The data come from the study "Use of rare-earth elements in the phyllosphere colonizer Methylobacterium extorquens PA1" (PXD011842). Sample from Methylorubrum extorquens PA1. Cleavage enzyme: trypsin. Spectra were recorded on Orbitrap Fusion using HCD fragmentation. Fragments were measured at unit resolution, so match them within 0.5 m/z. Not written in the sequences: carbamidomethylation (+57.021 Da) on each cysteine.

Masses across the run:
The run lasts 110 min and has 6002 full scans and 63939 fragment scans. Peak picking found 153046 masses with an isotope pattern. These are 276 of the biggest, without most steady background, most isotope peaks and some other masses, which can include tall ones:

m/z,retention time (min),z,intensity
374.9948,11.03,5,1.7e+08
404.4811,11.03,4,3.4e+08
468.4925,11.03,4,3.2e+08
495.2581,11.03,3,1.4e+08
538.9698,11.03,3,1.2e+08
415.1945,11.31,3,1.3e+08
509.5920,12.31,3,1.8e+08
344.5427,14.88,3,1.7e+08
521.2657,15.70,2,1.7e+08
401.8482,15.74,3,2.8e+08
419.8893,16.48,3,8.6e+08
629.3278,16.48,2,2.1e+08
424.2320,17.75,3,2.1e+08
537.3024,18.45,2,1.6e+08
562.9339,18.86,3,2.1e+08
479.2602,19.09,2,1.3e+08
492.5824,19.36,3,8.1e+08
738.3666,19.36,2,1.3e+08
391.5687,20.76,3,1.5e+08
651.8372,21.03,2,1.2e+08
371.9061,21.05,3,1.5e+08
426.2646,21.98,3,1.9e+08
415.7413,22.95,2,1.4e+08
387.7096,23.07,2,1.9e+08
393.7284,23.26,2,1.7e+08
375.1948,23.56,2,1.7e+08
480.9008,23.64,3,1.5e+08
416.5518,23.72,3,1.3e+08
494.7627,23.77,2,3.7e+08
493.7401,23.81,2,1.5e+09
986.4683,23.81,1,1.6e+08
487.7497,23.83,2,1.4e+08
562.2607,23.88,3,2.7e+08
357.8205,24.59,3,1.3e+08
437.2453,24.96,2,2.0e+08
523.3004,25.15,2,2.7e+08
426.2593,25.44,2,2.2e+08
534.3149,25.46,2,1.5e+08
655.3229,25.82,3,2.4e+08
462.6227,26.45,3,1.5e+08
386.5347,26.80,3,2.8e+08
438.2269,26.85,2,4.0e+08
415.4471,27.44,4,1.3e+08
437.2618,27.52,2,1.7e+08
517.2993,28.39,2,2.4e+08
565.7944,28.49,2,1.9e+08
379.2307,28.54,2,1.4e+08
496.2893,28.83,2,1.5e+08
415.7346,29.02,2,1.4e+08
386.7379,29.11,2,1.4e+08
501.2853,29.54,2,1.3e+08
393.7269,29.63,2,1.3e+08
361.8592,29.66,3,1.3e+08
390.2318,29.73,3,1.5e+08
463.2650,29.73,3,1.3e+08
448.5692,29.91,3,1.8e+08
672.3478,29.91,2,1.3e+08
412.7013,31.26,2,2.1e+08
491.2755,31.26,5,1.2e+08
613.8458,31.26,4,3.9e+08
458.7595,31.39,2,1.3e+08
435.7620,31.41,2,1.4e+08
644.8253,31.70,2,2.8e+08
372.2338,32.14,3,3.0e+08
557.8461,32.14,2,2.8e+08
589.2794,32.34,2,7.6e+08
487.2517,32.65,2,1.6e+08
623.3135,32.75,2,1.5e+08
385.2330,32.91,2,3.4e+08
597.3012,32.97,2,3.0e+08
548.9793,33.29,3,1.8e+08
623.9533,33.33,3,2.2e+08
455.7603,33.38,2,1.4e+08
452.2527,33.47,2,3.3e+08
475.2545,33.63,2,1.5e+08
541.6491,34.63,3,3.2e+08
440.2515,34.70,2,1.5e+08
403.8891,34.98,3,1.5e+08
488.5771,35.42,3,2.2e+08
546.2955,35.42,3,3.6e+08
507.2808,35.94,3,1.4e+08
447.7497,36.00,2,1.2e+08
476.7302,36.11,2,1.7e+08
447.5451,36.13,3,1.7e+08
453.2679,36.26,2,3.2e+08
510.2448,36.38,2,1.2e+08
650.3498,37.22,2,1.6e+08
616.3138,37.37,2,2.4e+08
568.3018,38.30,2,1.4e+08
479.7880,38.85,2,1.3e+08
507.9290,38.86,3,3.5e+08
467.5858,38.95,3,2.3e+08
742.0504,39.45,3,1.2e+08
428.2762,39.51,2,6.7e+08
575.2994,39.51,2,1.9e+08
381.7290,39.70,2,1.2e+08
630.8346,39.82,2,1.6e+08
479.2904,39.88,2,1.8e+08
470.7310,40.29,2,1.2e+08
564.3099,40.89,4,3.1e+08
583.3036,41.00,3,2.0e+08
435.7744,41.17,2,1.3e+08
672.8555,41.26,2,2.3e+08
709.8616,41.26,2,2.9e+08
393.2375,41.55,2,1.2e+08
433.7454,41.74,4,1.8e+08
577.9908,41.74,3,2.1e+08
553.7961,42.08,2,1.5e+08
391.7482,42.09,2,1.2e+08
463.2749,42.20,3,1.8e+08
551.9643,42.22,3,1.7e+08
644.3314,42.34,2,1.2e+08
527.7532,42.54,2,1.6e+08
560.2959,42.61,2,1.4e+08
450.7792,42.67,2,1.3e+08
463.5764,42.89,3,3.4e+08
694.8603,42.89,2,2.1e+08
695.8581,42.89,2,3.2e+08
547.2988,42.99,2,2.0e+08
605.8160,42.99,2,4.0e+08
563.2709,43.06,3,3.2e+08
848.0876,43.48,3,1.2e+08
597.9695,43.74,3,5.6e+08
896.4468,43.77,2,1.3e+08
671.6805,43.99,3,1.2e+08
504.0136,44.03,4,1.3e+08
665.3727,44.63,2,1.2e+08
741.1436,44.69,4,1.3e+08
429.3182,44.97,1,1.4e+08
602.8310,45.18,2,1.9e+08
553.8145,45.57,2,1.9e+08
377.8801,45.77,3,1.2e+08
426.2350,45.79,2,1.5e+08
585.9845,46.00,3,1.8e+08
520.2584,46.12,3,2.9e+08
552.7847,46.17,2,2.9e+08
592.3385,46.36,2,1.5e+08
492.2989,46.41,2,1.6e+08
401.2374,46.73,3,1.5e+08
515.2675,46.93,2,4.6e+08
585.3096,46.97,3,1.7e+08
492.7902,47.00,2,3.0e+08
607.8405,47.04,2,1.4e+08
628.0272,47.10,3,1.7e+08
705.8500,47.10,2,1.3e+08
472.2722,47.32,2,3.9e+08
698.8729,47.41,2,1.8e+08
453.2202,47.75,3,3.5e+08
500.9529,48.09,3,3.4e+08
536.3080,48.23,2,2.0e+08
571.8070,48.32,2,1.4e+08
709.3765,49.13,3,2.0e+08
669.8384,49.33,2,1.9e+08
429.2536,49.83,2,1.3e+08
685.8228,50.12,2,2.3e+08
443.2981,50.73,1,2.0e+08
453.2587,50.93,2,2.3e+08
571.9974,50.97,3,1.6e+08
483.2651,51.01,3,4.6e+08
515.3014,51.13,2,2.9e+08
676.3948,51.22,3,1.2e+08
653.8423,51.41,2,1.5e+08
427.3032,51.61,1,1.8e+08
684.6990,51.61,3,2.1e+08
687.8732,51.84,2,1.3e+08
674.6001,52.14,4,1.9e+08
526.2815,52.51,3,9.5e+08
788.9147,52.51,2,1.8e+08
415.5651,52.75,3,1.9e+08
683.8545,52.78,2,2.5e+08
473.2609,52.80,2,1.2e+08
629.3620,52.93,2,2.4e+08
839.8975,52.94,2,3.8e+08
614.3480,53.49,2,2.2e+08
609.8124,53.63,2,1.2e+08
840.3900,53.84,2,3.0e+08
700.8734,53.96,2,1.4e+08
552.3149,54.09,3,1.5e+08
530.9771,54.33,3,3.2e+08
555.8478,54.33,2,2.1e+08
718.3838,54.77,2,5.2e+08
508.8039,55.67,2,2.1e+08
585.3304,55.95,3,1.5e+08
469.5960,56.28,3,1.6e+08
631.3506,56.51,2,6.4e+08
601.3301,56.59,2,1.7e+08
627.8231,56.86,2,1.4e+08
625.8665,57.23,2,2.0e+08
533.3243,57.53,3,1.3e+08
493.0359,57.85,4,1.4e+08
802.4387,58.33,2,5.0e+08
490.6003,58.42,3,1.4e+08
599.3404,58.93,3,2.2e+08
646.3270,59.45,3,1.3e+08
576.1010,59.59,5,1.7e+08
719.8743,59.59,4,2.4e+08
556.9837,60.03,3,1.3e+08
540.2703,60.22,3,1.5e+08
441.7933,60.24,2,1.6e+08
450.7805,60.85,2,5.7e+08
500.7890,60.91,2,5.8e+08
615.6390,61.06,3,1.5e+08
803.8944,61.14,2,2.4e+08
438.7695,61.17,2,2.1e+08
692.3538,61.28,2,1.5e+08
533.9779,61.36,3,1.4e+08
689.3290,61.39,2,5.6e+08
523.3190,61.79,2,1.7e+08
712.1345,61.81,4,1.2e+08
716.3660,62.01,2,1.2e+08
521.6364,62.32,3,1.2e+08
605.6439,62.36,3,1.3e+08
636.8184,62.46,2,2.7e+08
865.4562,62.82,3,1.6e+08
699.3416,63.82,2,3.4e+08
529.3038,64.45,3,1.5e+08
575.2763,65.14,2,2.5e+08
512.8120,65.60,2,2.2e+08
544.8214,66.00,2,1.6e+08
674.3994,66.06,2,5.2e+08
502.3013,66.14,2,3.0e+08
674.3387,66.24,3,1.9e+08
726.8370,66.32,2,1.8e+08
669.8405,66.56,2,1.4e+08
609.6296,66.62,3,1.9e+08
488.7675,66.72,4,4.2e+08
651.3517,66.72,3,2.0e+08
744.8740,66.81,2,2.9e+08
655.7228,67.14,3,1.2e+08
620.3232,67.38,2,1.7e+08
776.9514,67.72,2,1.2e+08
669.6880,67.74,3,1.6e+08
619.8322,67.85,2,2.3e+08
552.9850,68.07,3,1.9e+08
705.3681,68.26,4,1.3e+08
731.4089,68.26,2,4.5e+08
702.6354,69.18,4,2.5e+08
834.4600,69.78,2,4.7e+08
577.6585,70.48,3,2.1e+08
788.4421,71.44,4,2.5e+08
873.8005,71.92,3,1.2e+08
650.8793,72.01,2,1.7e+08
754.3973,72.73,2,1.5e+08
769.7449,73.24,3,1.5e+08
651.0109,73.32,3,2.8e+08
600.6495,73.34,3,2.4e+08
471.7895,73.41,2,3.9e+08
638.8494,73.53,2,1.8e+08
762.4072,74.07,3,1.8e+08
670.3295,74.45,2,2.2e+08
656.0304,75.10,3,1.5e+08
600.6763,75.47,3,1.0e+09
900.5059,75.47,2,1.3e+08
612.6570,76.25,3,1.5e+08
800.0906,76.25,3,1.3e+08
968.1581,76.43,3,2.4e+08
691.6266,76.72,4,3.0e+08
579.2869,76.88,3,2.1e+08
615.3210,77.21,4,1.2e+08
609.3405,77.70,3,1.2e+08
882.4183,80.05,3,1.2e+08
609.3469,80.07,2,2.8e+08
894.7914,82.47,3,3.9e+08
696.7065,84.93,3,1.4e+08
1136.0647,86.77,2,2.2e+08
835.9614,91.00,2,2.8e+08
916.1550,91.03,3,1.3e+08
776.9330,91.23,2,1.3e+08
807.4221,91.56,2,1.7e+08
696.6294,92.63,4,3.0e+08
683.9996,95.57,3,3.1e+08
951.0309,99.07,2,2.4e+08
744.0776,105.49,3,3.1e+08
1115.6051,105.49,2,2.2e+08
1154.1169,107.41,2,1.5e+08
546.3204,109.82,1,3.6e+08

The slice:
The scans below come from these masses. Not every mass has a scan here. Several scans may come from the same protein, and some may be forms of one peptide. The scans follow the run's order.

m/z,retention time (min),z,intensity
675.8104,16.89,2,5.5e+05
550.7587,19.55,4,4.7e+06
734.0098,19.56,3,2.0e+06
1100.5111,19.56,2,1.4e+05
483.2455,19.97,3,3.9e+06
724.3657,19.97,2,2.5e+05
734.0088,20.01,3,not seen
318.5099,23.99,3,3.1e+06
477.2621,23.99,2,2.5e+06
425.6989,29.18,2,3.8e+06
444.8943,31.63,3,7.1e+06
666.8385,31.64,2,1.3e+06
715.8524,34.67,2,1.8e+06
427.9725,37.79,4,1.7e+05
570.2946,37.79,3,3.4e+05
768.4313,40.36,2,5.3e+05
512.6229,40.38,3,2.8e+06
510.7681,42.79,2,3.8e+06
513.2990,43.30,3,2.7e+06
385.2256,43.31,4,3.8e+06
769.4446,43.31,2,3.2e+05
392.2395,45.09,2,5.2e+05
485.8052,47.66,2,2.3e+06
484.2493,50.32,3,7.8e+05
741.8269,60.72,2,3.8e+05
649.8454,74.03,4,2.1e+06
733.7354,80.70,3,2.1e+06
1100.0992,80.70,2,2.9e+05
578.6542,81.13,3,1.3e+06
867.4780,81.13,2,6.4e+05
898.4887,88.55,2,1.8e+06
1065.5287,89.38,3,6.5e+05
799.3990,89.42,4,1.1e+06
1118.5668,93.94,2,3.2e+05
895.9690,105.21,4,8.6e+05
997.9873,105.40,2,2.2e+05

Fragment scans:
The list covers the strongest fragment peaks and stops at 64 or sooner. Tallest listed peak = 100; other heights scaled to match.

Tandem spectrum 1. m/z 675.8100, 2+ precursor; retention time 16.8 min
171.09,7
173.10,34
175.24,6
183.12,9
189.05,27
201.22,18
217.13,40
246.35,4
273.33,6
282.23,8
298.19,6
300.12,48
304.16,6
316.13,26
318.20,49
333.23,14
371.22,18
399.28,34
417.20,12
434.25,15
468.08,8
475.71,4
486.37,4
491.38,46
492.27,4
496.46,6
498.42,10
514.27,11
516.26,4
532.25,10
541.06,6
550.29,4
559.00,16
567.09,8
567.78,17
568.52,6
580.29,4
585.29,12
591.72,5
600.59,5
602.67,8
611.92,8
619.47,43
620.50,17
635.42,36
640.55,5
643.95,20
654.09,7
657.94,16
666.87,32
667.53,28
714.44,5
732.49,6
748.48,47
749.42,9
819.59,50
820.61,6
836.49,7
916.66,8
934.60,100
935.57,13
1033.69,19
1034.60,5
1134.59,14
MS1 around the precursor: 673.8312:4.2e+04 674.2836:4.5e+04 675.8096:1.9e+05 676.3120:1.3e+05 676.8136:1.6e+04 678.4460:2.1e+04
Labelled peaks: 175.24: y1, 189.05: a2, 217.13: b2, 246.35: y2, 300.12: b3-H2O, 316.13: y3-NH3, 318.20: b3, 333.23: y3, 399.28: b4-H2O, 417.20: b4, 434.25: y4, 468.08: y9++, 491.38: y5, 492.27: y5 13C, 514.27: b5-H2O, 532.25: b5, 559.00: y11-H2O++, 567.78: y11++, 585.29: b6-H2O, 619.47: y6, 620.50: y6 13C, 666.87: precursor-H2O++, 714.44: b7-H2O, 732.49: b7, 748.48: y7, 749.42: y7 13C, 819.59: y8, 820.61: y8 13C, 916.66: y9-H2O, 934.60: y9, 935.57: y9 13C, 1033.69: y10, 1034.60: y10 13C, 1134.59: y11
Putative peptide: SETVDAEQGTSAR (0.99)

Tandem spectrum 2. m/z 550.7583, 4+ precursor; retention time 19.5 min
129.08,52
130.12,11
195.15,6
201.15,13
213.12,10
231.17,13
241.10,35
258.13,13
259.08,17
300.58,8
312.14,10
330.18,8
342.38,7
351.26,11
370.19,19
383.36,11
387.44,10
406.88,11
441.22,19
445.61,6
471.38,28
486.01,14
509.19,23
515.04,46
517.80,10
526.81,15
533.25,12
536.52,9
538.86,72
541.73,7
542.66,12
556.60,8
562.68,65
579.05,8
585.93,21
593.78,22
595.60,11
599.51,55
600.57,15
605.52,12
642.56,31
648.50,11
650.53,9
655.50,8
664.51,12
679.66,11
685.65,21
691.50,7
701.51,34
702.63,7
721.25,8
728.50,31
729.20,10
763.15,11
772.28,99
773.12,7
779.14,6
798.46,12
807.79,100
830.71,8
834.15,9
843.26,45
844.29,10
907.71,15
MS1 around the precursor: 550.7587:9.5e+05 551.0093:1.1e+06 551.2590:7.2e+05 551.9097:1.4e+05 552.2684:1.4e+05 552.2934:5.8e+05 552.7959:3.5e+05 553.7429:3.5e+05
Labelled peaks: 129.08: b2, 258.13: b3, 351.26: y6++, 471.38: y4, 515.04: y14+++, 538.86: y15+++, 562.68: y16+++, 585.93: y11++, 691.50: y19+++, 701.51: y6, 702.63: y6 13C, 728.50: y13++, 772.28: y14++, 807.79: y15++, 834.15: y16-H2O++, 843.26: y16++, 907.71: y17++
Putative peptide: GAEEEAASERPGGEETEARPK (0.99)

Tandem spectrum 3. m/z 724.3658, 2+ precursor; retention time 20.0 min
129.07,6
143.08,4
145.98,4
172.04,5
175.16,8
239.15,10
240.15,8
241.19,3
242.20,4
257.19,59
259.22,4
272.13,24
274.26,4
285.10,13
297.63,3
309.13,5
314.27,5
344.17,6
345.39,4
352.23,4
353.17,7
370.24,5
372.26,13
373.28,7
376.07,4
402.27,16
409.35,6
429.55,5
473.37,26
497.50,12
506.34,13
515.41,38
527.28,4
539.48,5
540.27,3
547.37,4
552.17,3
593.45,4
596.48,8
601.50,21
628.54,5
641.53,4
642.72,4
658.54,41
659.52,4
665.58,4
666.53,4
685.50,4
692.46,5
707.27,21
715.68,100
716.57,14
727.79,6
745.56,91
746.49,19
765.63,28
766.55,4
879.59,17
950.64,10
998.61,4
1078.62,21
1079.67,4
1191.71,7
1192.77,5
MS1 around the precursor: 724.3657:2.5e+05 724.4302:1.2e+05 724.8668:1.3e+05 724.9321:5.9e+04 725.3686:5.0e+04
Labelled peaks: 175.16: y1, 239.15: b2-H2O, 257.19: b2, 272.13: y2, 352.23: b3-H2O, 353.17: b3-NH3, 370.24: b3, 409.35: y3, 596.48: y10++, 666.53: b6-NH3, 715.68: precursor-H2O++, 765.63: y6, 766.55: y6 13C, 879.59: y7, 950.64: y8, 1078.62: y9, 1079.67: y9 13C, 1191.71: y10, 1192.77: y10 13C
Putative peptide: QQIQANPQMHPR (0.99)

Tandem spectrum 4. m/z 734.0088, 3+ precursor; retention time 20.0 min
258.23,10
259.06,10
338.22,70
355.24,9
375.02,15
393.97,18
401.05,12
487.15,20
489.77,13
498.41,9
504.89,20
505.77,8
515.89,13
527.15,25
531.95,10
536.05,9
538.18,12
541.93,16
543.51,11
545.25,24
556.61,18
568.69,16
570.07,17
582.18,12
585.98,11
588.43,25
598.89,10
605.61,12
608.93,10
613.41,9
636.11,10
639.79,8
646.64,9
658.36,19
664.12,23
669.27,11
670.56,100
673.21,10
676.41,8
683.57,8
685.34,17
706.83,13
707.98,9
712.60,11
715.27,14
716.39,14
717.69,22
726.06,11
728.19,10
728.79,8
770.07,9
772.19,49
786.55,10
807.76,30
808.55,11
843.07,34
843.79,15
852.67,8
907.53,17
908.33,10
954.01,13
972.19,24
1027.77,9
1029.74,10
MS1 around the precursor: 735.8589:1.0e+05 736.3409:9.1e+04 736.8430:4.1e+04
Same neutral mass as scan 2, at another charge. Shared peaks include scan 2's b3, y11++, y14++, y15++, y16++ and y17++.
Labelled peaks: 258.23: b3, 515.89: b10++, 585.98: y11++, 658.36: b7, 664.12: y12++, 772.19: y14++, 807.76: y15++, 843.07: y16++, 907.53: y17++, 972.19: y18++
Putative peptide: GAEEEAASERPGGEETEARPK (0.99)

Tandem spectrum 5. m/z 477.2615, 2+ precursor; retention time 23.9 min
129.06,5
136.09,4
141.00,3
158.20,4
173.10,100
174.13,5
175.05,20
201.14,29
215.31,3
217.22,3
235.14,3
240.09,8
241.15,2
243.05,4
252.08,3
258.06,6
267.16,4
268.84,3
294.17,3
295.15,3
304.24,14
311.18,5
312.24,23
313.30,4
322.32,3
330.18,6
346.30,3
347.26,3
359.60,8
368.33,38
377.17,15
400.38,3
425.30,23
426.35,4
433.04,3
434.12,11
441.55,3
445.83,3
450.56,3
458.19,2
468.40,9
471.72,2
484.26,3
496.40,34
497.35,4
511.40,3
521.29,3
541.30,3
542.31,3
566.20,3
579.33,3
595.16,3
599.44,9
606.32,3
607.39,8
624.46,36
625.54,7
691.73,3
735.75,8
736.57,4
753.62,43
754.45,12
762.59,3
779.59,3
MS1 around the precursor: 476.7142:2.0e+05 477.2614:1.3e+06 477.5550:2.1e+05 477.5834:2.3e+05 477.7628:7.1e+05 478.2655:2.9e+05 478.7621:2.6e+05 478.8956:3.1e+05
Labelled peaks: 173.10: a2, 175.05: y1, 201.14: b2, 294.17: y2-H2O, 312.24: y2 or b3-H2O, 330.18: b3, 368.33: y6-H2O++, 377.17: y6++, 425.30: y3, 426.35: y3 13C, 434.12: y7++, 458.19: b4, 468.40: precursor-H2O++, 496.40: y4, 497.35: y4 13C, 607.39: y5-NH3, 624.46: y5, 625.54: y5 13C, 753.62: y6, 754.45: y6 13C, 779.59: b7
Putative peptide: SLEQALHR (0.99)

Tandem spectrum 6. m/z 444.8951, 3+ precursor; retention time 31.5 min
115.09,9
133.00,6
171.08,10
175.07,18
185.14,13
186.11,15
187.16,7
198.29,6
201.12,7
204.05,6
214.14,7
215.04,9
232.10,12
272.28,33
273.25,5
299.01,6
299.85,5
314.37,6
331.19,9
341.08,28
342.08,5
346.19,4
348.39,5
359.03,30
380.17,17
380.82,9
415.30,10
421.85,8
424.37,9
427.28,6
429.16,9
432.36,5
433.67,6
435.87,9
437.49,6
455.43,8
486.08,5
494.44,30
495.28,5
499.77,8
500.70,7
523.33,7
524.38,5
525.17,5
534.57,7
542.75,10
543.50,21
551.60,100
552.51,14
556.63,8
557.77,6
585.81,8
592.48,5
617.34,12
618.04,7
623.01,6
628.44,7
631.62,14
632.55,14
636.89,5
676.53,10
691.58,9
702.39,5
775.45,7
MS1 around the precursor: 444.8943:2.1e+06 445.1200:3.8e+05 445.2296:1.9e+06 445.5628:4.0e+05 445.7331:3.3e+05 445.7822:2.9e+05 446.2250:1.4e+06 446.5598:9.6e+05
Labelled peaks: 175.07: y1, 204.05: a2, 232.10: b2, 272.28: y4++, 331.19: y2, 346.19: b3, 380.17: y6++, 494.44: y8++, 543.50: y4, 551.60: y9++, 631.62: y10++
Putative peptide: ACNVETDVLRR (0.99)

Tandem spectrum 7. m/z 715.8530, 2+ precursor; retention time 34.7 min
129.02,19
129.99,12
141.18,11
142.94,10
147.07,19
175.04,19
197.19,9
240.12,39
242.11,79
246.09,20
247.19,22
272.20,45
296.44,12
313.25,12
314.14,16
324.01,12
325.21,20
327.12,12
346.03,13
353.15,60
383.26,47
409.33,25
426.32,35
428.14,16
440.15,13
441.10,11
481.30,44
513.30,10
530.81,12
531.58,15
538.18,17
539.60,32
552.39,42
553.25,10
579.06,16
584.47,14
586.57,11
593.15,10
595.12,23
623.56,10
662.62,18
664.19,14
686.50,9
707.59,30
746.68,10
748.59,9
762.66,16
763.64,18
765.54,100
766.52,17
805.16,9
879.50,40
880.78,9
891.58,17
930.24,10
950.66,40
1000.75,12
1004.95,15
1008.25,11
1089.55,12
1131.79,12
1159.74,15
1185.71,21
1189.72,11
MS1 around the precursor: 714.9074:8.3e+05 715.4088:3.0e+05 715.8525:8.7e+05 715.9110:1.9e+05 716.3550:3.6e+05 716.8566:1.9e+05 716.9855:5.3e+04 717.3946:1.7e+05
Against scan 3, the neutral mass is about 17.03 Da lighter. Recurring here: that scan's y1, y2, y3, y6, y7 and y8. Shifted by that mass: that scan's b2 to 240.12, b3 to 353.15.
Labelled peaks: 175.04: y1, 240.12: b2, 272.20: y2, 325.21: a3, 353.15: b3, 383.26: y6++, 409.33: y3, 481.30: b4, 552.39: b5, 553.25: b5 13C, 763.64: b7, 765.54: y6, 766.52: y6 13C, 879.50: y7, 891.58: b8, 950.66: y8, 1159.74: b10
Putative peptide: (-17.03)-QQIQANPQMHPR (0.99)

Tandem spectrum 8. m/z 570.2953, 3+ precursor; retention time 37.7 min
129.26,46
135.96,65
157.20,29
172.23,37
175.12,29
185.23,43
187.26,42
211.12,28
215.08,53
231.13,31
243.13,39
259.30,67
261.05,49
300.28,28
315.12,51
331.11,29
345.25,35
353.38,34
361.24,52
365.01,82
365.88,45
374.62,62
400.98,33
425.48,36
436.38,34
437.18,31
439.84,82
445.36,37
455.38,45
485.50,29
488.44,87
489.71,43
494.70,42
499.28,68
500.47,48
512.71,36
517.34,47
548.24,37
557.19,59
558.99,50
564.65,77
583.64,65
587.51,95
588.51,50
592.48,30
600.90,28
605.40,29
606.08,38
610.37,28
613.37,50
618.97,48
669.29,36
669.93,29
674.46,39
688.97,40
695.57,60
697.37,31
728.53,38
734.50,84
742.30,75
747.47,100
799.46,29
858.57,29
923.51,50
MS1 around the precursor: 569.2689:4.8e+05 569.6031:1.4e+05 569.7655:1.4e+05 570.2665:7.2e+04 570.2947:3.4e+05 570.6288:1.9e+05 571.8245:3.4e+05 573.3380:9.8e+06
Labelled peaks: 129.26: y1-H2O or b2++, 135.96: immonium Y, 365.01: b7++, 374.62: y3 or y6++, 488.44: y4, 564.65: precursor-H2O+++, 587.51: y5, 588.51: y5 13C, 605.40: y10++, 613.37: b6, 728.53: b7, 747.47: y6, 799.46: b8
Putative peptide: KKGDALDAYCVNLNK (0.99)

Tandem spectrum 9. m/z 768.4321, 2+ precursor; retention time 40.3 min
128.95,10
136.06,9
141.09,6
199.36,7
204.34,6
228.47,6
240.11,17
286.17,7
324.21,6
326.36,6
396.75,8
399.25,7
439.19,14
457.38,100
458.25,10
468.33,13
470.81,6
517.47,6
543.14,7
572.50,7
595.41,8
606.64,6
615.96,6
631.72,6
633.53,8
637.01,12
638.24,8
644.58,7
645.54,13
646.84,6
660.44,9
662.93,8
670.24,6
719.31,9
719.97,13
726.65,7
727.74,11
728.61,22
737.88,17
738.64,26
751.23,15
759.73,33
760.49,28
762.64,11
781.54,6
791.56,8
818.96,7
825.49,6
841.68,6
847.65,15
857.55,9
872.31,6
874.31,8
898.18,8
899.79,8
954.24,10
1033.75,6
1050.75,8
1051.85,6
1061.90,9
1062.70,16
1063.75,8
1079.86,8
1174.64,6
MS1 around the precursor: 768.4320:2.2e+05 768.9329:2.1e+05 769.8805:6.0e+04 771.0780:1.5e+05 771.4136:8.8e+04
Labelled peaks: 204.34: y2, 240.11: b2-NH3, 286.17: y3-NH3, 439.19: y5-H2O, 457.38: y5, 458.25: y5 13C, 468.33: b4-NH3, 572.50: y6, 728.61: y8, 759.73: precursor-H2O++, 791.56: b7-NH3, 841.68: y9, 1033.75: y11-H2O, 1062.70: b10-NH3, 1063.75: b10-NH3 13C
Putative peptide: QKNNPLLVGDPGVGK (0.99)

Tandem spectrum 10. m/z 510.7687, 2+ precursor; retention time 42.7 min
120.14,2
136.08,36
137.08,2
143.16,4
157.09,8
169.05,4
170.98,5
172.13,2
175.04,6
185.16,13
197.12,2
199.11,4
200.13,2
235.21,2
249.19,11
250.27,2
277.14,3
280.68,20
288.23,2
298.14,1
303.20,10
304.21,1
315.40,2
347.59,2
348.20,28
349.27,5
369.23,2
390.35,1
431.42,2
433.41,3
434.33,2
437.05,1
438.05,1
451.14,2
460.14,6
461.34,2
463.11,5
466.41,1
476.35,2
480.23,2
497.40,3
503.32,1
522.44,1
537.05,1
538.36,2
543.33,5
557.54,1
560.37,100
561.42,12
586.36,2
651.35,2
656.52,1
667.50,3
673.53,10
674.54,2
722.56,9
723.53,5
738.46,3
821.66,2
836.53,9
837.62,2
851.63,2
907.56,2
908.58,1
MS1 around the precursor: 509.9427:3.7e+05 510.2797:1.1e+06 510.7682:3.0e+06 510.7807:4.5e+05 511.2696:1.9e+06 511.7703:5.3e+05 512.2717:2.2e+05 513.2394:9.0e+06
Labelled peaks: 136.08: immonium Y, 157.09: a2 or y1-H2O, 175.04: y1, 185.16: b2, 280.68: y5++, 348.20: b3, 433.41: a4, 463.11: y4, 543.33: y5-NH3, 560.37: y5, 561.42: y5 13C, 673.53: y6, 674.54: y6 13C, 836.53: y7, 837.62: y7 13C, 907.56: y8, 908.58: y8 13C
Putative peptide: LAYIPGCAR (0.99)

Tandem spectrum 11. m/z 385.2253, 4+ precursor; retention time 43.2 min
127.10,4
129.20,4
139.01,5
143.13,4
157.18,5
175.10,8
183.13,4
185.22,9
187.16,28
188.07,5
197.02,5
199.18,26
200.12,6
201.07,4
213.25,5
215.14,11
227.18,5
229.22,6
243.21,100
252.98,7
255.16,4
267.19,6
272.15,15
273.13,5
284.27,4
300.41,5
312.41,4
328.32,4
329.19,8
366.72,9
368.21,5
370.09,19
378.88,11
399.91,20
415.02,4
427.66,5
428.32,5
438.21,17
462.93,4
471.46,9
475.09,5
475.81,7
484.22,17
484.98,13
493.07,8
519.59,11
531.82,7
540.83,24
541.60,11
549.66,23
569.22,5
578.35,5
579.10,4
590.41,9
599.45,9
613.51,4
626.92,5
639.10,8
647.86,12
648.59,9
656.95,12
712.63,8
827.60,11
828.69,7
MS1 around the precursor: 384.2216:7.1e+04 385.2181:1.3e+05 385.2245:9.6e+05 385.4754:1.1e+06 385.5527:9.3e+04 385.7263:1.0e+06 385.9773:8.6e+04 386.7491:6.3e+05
Labelled peaks: 175.10: y1, 199.18: a2, 227.18: b2, 243.21: y4++, 255.16: y2-NH3, 272.15: y2, 366.72: y9+++, 378.88: y6++, 399.91: y10+++, 428.32: y3, 438.21: y11+++, 549.66: y9++
Putative peptide: IIDVIIDRDGRPR (0.99)

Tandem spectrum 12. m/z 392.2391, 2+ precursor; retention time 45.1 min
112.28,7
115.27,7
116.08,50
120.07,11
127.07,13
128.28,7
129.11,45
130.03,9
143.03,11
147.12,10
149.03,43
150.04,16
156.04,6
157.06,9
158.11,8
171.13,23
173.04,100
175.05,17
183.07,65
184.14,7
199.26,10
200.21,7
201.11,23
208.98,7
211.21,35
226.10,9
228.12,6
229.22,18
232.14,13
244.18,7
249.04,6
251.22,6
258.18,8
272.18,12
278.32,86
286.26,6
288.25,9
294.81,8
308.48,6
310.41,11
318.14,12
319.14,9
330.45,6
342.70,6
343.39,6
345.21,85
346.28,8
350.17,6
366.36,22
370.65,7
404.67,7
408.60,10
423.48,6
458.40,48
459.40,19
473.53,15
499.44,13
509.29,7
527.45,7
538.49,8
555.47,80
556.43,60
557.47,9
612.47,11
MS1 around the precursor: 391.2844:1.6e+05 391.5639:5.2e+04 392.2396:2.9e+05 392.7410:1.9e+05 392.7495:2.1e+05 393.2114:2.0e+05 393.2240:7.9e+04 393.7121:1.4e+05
Labelled peaks: 157.06: y1-H2O, 175.05: y1, 201.11: a2, 211.21: b2-H2O, 229.22: b2, 232.14: y2, 278.32: y5++, 345.21: y3, 458.40: y4, 459.40: y4 13C, 555.47: y5
Putative peptide: IDPLIGR (0.80)

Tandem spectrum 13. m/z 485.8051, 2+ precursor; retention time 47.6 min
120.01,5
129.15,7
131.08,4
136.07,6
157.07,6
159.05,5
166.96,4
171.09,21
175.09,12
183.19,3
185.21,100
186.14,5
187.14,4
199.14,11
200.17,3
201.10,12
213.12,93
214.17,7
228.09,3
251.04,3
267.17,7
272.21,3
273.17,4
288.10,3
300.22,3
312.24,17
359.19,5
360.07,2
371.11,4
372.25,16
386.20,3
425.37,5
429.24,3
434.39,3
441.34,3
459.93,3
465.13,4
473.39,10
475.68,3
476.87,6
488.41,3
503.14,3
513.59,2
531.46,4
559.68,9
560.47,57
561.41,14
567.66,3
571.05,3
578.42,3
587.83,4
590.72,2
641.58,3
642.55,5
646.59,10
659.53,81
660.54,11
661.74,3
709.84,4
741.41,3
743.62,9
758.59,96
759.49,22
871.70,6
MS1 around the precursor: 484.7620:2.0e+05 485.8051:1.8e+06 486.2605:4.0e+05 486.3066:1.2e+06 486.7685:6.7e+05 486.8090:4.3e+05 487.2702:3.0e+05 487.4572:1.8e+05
Labelled peaks: 175.09: y1, 185.21: a2, 213.12: b2, 312.24: b3, 473.39: y4, 560.47: y5, 561.41: y5 13C, 642.55: y6-NH3, 659.53: y6, 660.54: y6 13C, 758.59: y7, 759.49: y7 13C, 871.70: y8
Putative peptide: VLVVSNALR (0.99)

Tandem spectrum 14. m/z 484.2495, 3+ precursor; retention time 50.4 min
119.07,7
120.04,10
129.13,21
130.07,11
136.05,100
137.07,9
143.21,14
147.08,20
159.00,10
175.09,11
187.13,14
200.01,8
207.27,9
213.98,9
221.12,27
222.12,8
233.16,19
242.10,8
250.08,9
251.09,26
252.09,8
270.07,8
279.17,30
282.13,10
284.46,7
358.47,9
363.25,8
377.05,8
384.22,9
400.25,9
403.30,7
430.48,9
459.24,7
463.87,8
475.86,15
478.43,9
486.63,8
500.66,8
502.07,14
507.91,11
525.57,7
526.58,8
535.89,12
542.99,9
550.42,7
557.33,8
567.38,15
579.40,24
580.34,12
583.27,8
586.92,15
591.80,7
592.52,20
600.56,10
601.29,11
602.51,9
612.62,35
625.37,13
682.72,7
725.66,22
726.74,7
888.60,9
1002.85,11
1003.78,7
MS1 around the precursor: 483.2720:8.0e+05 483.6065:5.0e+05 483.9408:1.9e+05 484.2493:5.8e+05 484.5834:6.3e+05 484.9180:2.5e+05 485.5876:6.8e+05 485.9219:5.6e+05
Labelled peaks: 136.05: immonium Y, 279.17: b2, 463.87: b8++, 502.07: y9++, 525.57: y5, 586.92: y11++, 612.62: y6, 725.66: y7, 726.74: y7 13C, 888.60: y8, 1002.85: y9, 1003.78: y9 13C
Putative peptide: YDAVNYISHGIAK (0.99)

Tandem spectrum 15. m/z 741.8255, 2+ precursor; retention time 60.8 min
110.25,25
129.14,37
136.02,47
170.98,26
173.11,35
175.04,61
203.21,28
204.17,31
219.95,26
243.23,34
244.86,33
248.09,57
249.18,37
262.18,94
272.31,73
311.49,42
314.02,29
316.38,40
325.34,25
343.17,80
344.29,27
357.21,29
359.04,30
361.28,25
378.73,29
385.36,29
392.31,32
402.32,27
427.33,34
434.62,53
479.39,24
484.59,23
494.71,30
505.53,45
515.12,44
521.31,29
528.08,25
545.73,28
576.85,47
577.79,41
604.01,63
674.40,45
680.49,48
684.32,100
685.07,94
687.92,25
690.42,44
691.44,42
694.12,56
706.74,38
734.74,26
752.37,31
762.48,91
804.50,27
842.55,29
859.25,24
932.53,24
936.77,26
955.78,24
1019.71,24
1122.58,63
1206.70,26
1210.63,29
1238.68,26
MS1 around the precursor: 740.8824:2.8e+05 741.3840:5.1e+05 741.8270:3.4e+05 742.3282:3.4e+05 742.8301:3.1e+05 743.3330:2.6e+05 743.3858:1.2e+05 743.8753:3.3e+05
Labelled peaks: 175.04: y1, 248.09: b2, 262.18: y2, 343.17: b3-H2O, 361.28: b3, 505.53: y5, 521.31: b4, 691.44: y6, 762.48: y7, 1122.58: y10
Putative peptide: CSICSLAWAGDSR (0.99)

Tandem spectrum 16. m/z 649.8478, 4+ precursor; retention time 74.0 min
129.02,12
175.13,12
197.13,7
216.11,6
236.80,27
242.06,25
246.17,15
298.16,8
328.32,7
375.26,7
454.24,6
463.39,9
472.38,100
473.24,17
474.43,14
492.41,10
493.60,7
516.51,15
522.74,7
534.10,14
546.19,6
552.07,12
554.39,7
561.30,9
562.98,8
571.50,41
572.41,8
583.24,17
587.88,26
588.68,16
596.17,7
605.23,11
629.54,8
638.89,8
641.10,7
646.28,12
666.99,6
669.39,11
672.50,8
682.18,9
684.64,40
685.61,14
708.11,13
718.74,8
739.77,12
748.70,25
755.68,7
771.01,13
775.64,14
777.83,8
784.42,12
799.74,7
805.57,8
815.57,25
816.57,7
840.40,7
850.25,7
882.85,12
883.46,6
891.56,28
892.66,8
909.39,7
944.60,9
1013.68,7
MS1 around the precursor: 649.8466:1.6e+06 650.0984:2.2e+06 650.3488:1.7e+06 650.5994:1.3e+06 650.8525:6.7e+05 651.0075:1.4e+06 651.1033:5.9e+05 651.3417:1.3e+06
Labelled peaks: 175.13: y1, 236.80: y4++, 246.17: y2, 375.26: y3, 472.38: y4, 473.24: y4 13C, 571.50: y5, 572.41: y5 13C, 605.23: b11++, 669.39: b12++, 684.64: y6, 685.61: y6 13C, 748.70: b14++ or b7-H2O, 815.57: y7, 816.57: y7 13C, 891.56: b17++
Putative peptide: KLPDKAIDVIDETGASQMLVPEAR (0.99)

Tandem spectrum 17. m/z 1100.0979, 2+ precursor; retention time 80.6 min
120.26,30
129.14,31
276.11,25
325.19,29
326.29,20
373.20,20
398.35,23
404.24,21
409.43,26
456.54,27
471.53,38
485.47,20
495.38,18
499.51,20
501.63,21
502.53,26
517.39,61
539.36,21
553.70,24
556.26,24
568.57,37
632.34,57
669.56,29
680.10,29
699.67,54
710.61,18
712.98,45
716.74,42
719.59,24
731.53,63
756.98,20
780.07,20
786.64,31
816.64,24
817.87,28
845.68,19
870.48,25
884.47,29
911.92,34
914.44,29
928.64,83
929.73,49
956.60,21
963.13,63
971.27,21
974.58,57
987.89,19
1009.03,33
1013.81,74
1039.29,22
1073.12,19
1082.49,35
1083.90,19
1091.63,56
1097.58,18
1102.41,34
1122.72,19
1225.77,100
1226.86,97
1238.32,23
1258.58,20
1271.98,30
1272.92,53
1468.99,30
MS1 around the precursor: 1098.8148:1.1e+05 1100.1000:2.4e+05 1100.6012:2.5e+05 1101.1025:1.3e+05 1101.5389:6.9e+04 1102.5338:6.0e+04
Labelled peaks: 129.14: y1-H2O, 276.11: b2, 404.24: b3, 485.47: y4-NH3, 499.51: b4-H2O, 502.53: y4, 517.39: b4, 632.34: b5, 731.53: b6, 845.68: b7, 928.64: y8, 929.73: y8 13C, 956.60: b8-H2O, 974.58: b8, 1225.77: y11, 1226.86: y11 13C, 1468.99: y13
Putative peptide: FQKIDVNEPSIPDTIEILK (0.99)

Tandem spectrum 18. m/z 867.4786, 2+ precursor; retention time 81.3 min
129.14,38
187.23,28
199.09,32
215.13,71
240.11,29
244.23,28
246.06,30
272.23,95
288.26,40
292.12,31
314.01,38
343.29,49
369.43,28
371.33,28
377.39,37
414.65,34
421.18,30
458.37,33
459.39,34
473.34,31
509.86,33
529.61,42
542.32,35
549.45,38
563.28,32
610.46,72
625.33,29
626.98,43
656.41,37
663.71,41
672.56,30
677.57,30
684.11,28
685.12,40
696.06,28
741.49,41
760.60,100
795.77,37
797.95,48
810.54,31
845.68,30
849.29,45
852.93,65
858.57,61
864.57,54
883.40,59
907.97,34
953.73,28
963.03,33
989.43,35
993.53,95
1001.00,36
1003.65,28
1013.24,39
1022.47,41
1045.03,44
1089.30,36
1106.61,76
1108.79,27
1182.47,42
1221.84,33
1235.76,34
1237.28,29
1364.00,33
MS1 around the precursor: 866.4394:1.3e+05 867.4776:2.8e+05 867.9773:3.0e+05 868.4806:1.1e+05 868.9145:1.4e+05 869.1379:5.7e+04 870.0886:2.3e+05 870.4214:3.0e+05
Labelled peaks: 187.23: a2, 215.13: b2, 244.23: a3, 246.06: y2, 272.23: b3, 343.29: a4, 371.33: b4, 549.45: y5, 741.49: b7, 760.60: y14++, 858.57: precursor-H2O++, 864.57: y8, 993.53: y9, 1106.61: y10, 1235.76: y11
Putative peptide: TIGVKEIETTIATMAR (0.99)

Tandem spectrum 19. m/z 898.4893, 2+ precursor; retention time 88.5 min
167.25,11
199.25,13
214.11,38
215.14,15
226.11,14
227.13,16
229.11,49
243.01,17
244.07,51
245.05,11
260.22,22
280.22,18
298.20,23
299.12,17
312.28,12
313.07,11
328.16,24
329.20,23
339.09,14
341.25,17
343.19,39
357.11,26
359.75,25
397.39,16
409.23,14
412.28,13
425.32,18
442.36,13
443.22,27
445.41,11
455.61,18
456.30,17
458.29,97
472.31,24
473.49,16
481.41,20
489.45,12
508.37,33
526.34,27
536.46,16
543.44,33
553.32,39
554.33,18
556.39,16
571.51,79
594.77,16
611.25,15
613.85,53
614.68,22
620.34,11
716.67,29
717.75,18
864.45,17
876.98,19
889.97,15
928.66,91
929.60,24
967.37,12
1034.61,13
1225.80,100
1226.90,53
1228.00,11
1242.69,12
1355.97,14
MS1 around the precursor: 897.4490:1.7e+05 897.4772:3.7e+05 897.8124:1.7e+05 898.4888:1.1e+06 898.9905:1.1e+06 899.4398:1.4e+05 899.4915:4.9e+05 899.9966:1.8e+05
Against scan 17, the neutral mass is about 403.22 Da lighter. Shared peaks include scan 17's y8 and y11. Shifted by that mass: that scan's b5 to 229.11 (b2 here), b6 to 328.16 (b3 here), b7 to 442.36 (b4 here), b8 to 571.51 (b5 here).
Labelled peaks: 229.11: b2, 260.22: y2, 328.16: b3, 425.32: b4-NH3, 442.36: b4, 543.44: a5, 553.32: b5-H2O, 571.51: b5, 613.85: y11++, 716.67: y6, 928.66: y8, 929.60: y8 13C, 1225.80: y11, 1226.90: y11 13C
Putative peptide: IDVNEPSIPDTIEILK (0.90)

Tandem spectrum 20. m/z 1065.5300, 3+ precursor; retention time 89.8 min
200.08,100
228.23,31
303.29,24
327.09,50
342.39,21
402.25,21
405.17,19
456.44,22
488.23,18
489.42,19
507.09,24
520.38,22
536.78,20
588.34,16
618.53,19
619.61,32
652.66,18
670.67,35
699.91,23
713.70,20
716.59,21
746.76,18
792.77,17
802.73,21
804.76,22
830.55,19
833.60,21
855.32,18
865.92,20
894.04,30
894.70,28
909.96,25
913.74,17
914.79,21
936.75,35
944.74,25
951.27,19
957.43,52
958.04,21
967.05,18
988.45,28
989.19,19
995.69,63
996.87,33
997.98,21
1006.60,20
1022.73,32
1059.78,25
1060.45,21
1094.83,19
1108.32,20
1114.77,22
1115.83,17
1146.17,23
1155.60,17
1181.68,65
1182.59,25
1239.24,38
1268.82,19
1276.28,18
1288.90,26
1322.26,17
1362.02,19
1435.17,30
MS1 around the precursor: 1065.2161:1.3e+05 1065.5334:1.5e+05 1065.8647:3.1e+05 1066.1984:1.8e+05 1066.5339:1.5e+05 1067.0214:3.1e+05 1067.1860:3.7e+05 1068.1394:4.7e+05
Labelled peaks: 200.08: a2, 228.23: b2, 303.29: y2, 327.09: b3, 456.44: b4, 489.42: y4-H2O, 619.61: b5, 716.59: y13++, 802.73: y15++, 833.60: b7, 909.96: y17++ or b26-H2O+++, 989.19: b18++, 1059.78: precursor-H2O+++, 1146.17: b21++, 1181.68: y22++, 1239.24: y23++, 1288.90: y24++, 1435.17: y26++
Putative peptide: NLVEYVDTELSNLTGDGRQDAKPTAGFQR (0.99)

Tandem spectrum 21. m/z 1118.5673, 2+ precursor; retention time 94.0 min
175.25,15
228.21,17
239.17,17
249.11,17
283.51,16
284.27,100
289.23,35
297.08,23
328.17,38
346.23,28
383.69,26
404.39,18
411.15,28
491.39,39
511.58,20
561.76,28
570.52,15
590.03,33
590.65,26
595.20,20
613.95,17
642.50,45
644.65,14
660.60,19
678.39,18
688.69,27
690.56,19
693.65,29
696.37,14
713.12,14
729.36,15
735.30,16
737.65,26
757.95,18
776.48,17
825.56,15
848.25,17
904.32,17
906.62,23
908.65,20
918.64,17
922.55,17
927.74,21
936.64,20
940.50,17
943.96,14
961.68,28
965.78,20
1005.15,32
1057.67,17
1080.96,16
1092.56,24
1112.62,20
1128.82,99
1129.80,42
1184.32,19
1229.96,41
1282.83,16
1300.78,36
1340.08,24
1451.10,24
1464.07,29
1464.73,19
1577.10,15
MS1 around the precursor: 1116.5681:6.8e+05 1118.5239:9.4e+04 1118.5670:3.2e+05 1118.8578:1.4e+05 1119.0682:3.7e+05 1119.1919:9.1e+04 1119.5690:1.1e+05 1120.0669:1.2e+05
Labelled peaks: 175.25: y1, 289.23: y2, 404.39: y3, 491.39: y4, 590.65: y5, 642.50: b6-H2O, 660.60: b6, 908.65: a8, 918.64: b8-H2O, 936.64: b8, 961.68: y18++, 1128.82: y11, 1129.80: y11 13C, 1229.96: y12, 1282.83: y13-H2O, 1300.78: y13, 1464.07: y14, 1577.10: y15
Putative peptide: EGQPFTLYATPGILASVSDNR (0.99)

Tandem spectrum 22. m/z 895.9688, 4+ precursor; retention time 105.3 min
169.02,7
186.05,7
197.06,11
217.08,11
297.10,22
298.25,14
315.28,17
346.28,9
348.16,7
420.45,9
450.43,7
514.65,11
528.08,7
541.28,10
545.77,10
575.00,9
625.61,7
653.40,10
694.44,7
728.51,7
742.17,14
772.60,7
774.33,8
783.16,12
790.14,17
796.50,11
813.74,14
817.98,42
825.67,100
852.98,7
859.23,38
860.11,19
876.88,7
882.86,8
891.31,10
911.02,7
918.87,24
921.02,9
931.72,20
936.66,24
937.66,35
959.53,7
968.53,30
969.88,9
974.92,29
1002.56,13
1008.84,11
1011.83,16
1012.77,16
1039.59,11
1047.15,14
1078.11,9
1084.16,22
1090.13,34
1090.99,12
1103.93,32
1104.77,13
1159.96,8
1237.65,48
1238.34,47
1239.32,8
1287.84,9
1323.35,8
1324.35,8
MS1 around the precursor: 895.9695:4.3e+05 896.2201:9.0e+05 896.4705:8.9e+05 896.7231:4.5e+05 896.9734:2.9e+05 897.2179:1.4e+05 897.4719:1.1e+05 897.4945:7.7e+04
Labelled peaks: 169.02: b2-H2O, 297.10: b3-H2O, 315.28: b3, 541.28: b5-H2O, 772.60: y7, 859.23: y24+++, 882.86: y25+++, 918.87: y16++, 974.92: b19++ or y27+++, 1002.56: y9, 1011.83: y18++, 1047.15: y19++, 1103.93: y20++, 1159.96: y21++, 1237.65: y23++, 1287.84: y24++, 1323.35: y25++
Putative peptide: EGQPFTLYATPGILASVSDNRVFDVMAAEVVKR (0.90)

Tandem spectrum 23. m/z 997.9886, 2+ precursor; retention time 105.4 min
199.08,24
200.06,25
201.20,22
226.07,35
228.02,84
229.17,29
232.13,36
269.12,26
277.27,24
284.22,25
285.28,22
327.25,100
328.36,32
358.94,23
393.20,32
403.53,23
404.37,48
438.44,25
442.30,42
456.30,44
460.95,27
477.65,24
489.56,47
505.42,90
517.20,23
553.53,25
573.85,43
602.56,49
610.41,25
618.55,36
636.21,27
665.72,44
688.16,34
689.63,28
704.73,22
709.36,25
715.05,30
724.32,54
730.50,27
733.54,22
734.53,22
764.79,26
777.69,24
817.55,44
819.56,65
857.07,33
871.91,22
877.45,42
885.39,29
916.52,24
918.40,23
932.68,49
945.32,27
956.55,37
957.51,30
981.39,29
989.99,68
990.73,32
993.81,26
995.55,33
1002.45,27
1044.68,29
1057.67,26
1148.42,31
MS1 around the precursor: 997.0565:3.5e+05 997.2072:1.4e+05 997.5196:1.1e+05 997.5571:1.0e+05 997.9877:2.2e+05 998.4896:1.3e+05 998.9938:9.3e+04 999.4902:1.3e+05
Labelled peaks: 232.13: y2, 327.25: b3, 404.37: y4, 438.44: b4-H2O, 456.30: b4, 505.42: y5, 618.55: y6, 819.56: y8, 916.52: b8-H2O, 932.68: y9, 1044.68: y10-NH3
Putative peptide: NLVEYVDTELSNLTGDGR (0.99)

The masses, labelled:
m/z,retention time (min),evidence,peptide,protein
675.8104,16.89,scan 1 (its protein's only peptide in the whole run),SETVDAEQGTSAR,xerC (rests on one peptide)
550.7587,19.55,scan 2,GAEEEAASERPGGEETEARPK,clpA
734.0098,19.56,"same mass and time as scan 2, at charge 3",GAEEEAASERPGGEETEARPK,clpA
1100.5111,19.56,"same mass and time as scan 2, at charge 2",GAEEEAASERPGGEETEARPK,clpA
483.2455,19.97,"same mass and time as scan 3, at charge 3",QQIQANPQMHPR,pqqB
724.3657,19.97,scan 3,QQIQANPQMHPR,pqqB
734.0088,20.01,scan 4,GAEEEAASERPGGEETEARPK,clpA
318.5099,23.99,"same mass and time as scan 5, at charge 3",SLEQALHR,clpA
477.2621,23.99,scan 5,SLEQALHR,clpA
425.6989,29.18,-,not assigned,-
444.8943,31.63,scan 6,ACNVETDVLRR,clpA
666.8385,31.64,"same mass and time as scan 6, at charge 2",ACNVETDVLRR,clpA
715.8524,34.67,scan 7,(-17.03)-QQIQANPQMHPR,pqqB
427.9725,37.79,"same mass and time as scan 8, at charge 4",KKGDALDAYCVNLNK,clpA
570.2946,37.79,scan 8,KKGDALDAYCVNLNK,clpA
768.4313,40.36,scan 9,QKNNPLLVGDPGVGK,clpA
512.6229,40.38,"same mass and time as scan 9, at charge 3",QKNNPLLVGDPGVGK,clpA
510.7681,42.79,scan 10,LAYIPGCAR,pqqB
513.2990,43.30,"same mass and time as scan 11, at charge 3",IIDVIIDRDGRPR,PRC-barrel domain protein (A0A2N9AQ00)
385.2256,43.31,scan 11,IIDVIIDRDGRPR,PRC-barrel domain protein (A0A2N9AQ00)
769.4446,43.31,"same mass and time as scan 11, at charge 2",IIDVIIDRDGRPR,PRC-barrel domain protein (A0A2N9AQ00)
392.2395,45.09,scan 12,IDPLIGR (uncertain),"clpA, if the peptide is right"
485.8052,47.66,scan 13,VLVVSNALR,Lipoprotein (A0A1S1P1J2)
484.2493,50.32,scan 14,YDAVNYISHGIAK,clpA
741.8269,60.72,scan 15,CSICSLAWAGDSR,pqqB
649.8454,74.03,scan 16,KLPDKAIDVIDETGASQMLVPEAR,clpA
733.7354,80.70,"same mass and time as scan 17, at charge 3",FQKIDVNEPSIPDTIEILK,clpA
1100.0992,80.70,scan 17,FQKIDVNEPSIPDTIEILK,clpA
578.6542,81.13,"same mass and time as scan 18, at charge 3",TIGVKEIETTIATMAR,clpA
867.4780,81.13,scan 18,TIGVKEIETTIATMAR,clpA
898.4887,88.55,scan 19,IDVNEPSIPDTIEILK,clpA
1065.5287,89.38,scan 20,NLVEYVDTELSNLTGDGRQDAKPTAGFQR,clpA
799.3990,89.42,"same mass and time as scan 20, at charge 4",NLVEYVDTELSNLTGDGRQDAKPTAGFQR,clpA
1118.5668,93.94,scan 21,EGQPFTLYATPGILASVSDNR,pqqB
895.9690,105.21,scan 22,EGQPFTLYATPGILASVSDNRVFDVMAAEVVKR,pqqB
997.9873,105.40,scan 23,NLVEYVDTELSNLTGDGR,clpA

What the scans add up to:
- Scans 2, 4, 5, 6, 8, 9, 14, 16, 17, 18, 19, 20 and 23: 12 peptides of ATP-dependent Clp protease ATP-binding subunit ClpA (clpA, A0A1S1P5W2, Methylorubrum extorquens). These scans cover residues 7-14, 48-87, 133-145, 157-192, 220-234, 355-373, 407-430 and 434-449 of its 827 residues. Scan 12 may belong here too.
- Scans 3, 7, 10, 15, 21 and 22: 5 peptides of Coenzyme PQQ synthesis protein B (pqqB, A9W3R2, Methylorubrum extorquens). These scans cover residues 21-33, 62-73, 102-134 and 190-198 of its 299 residues.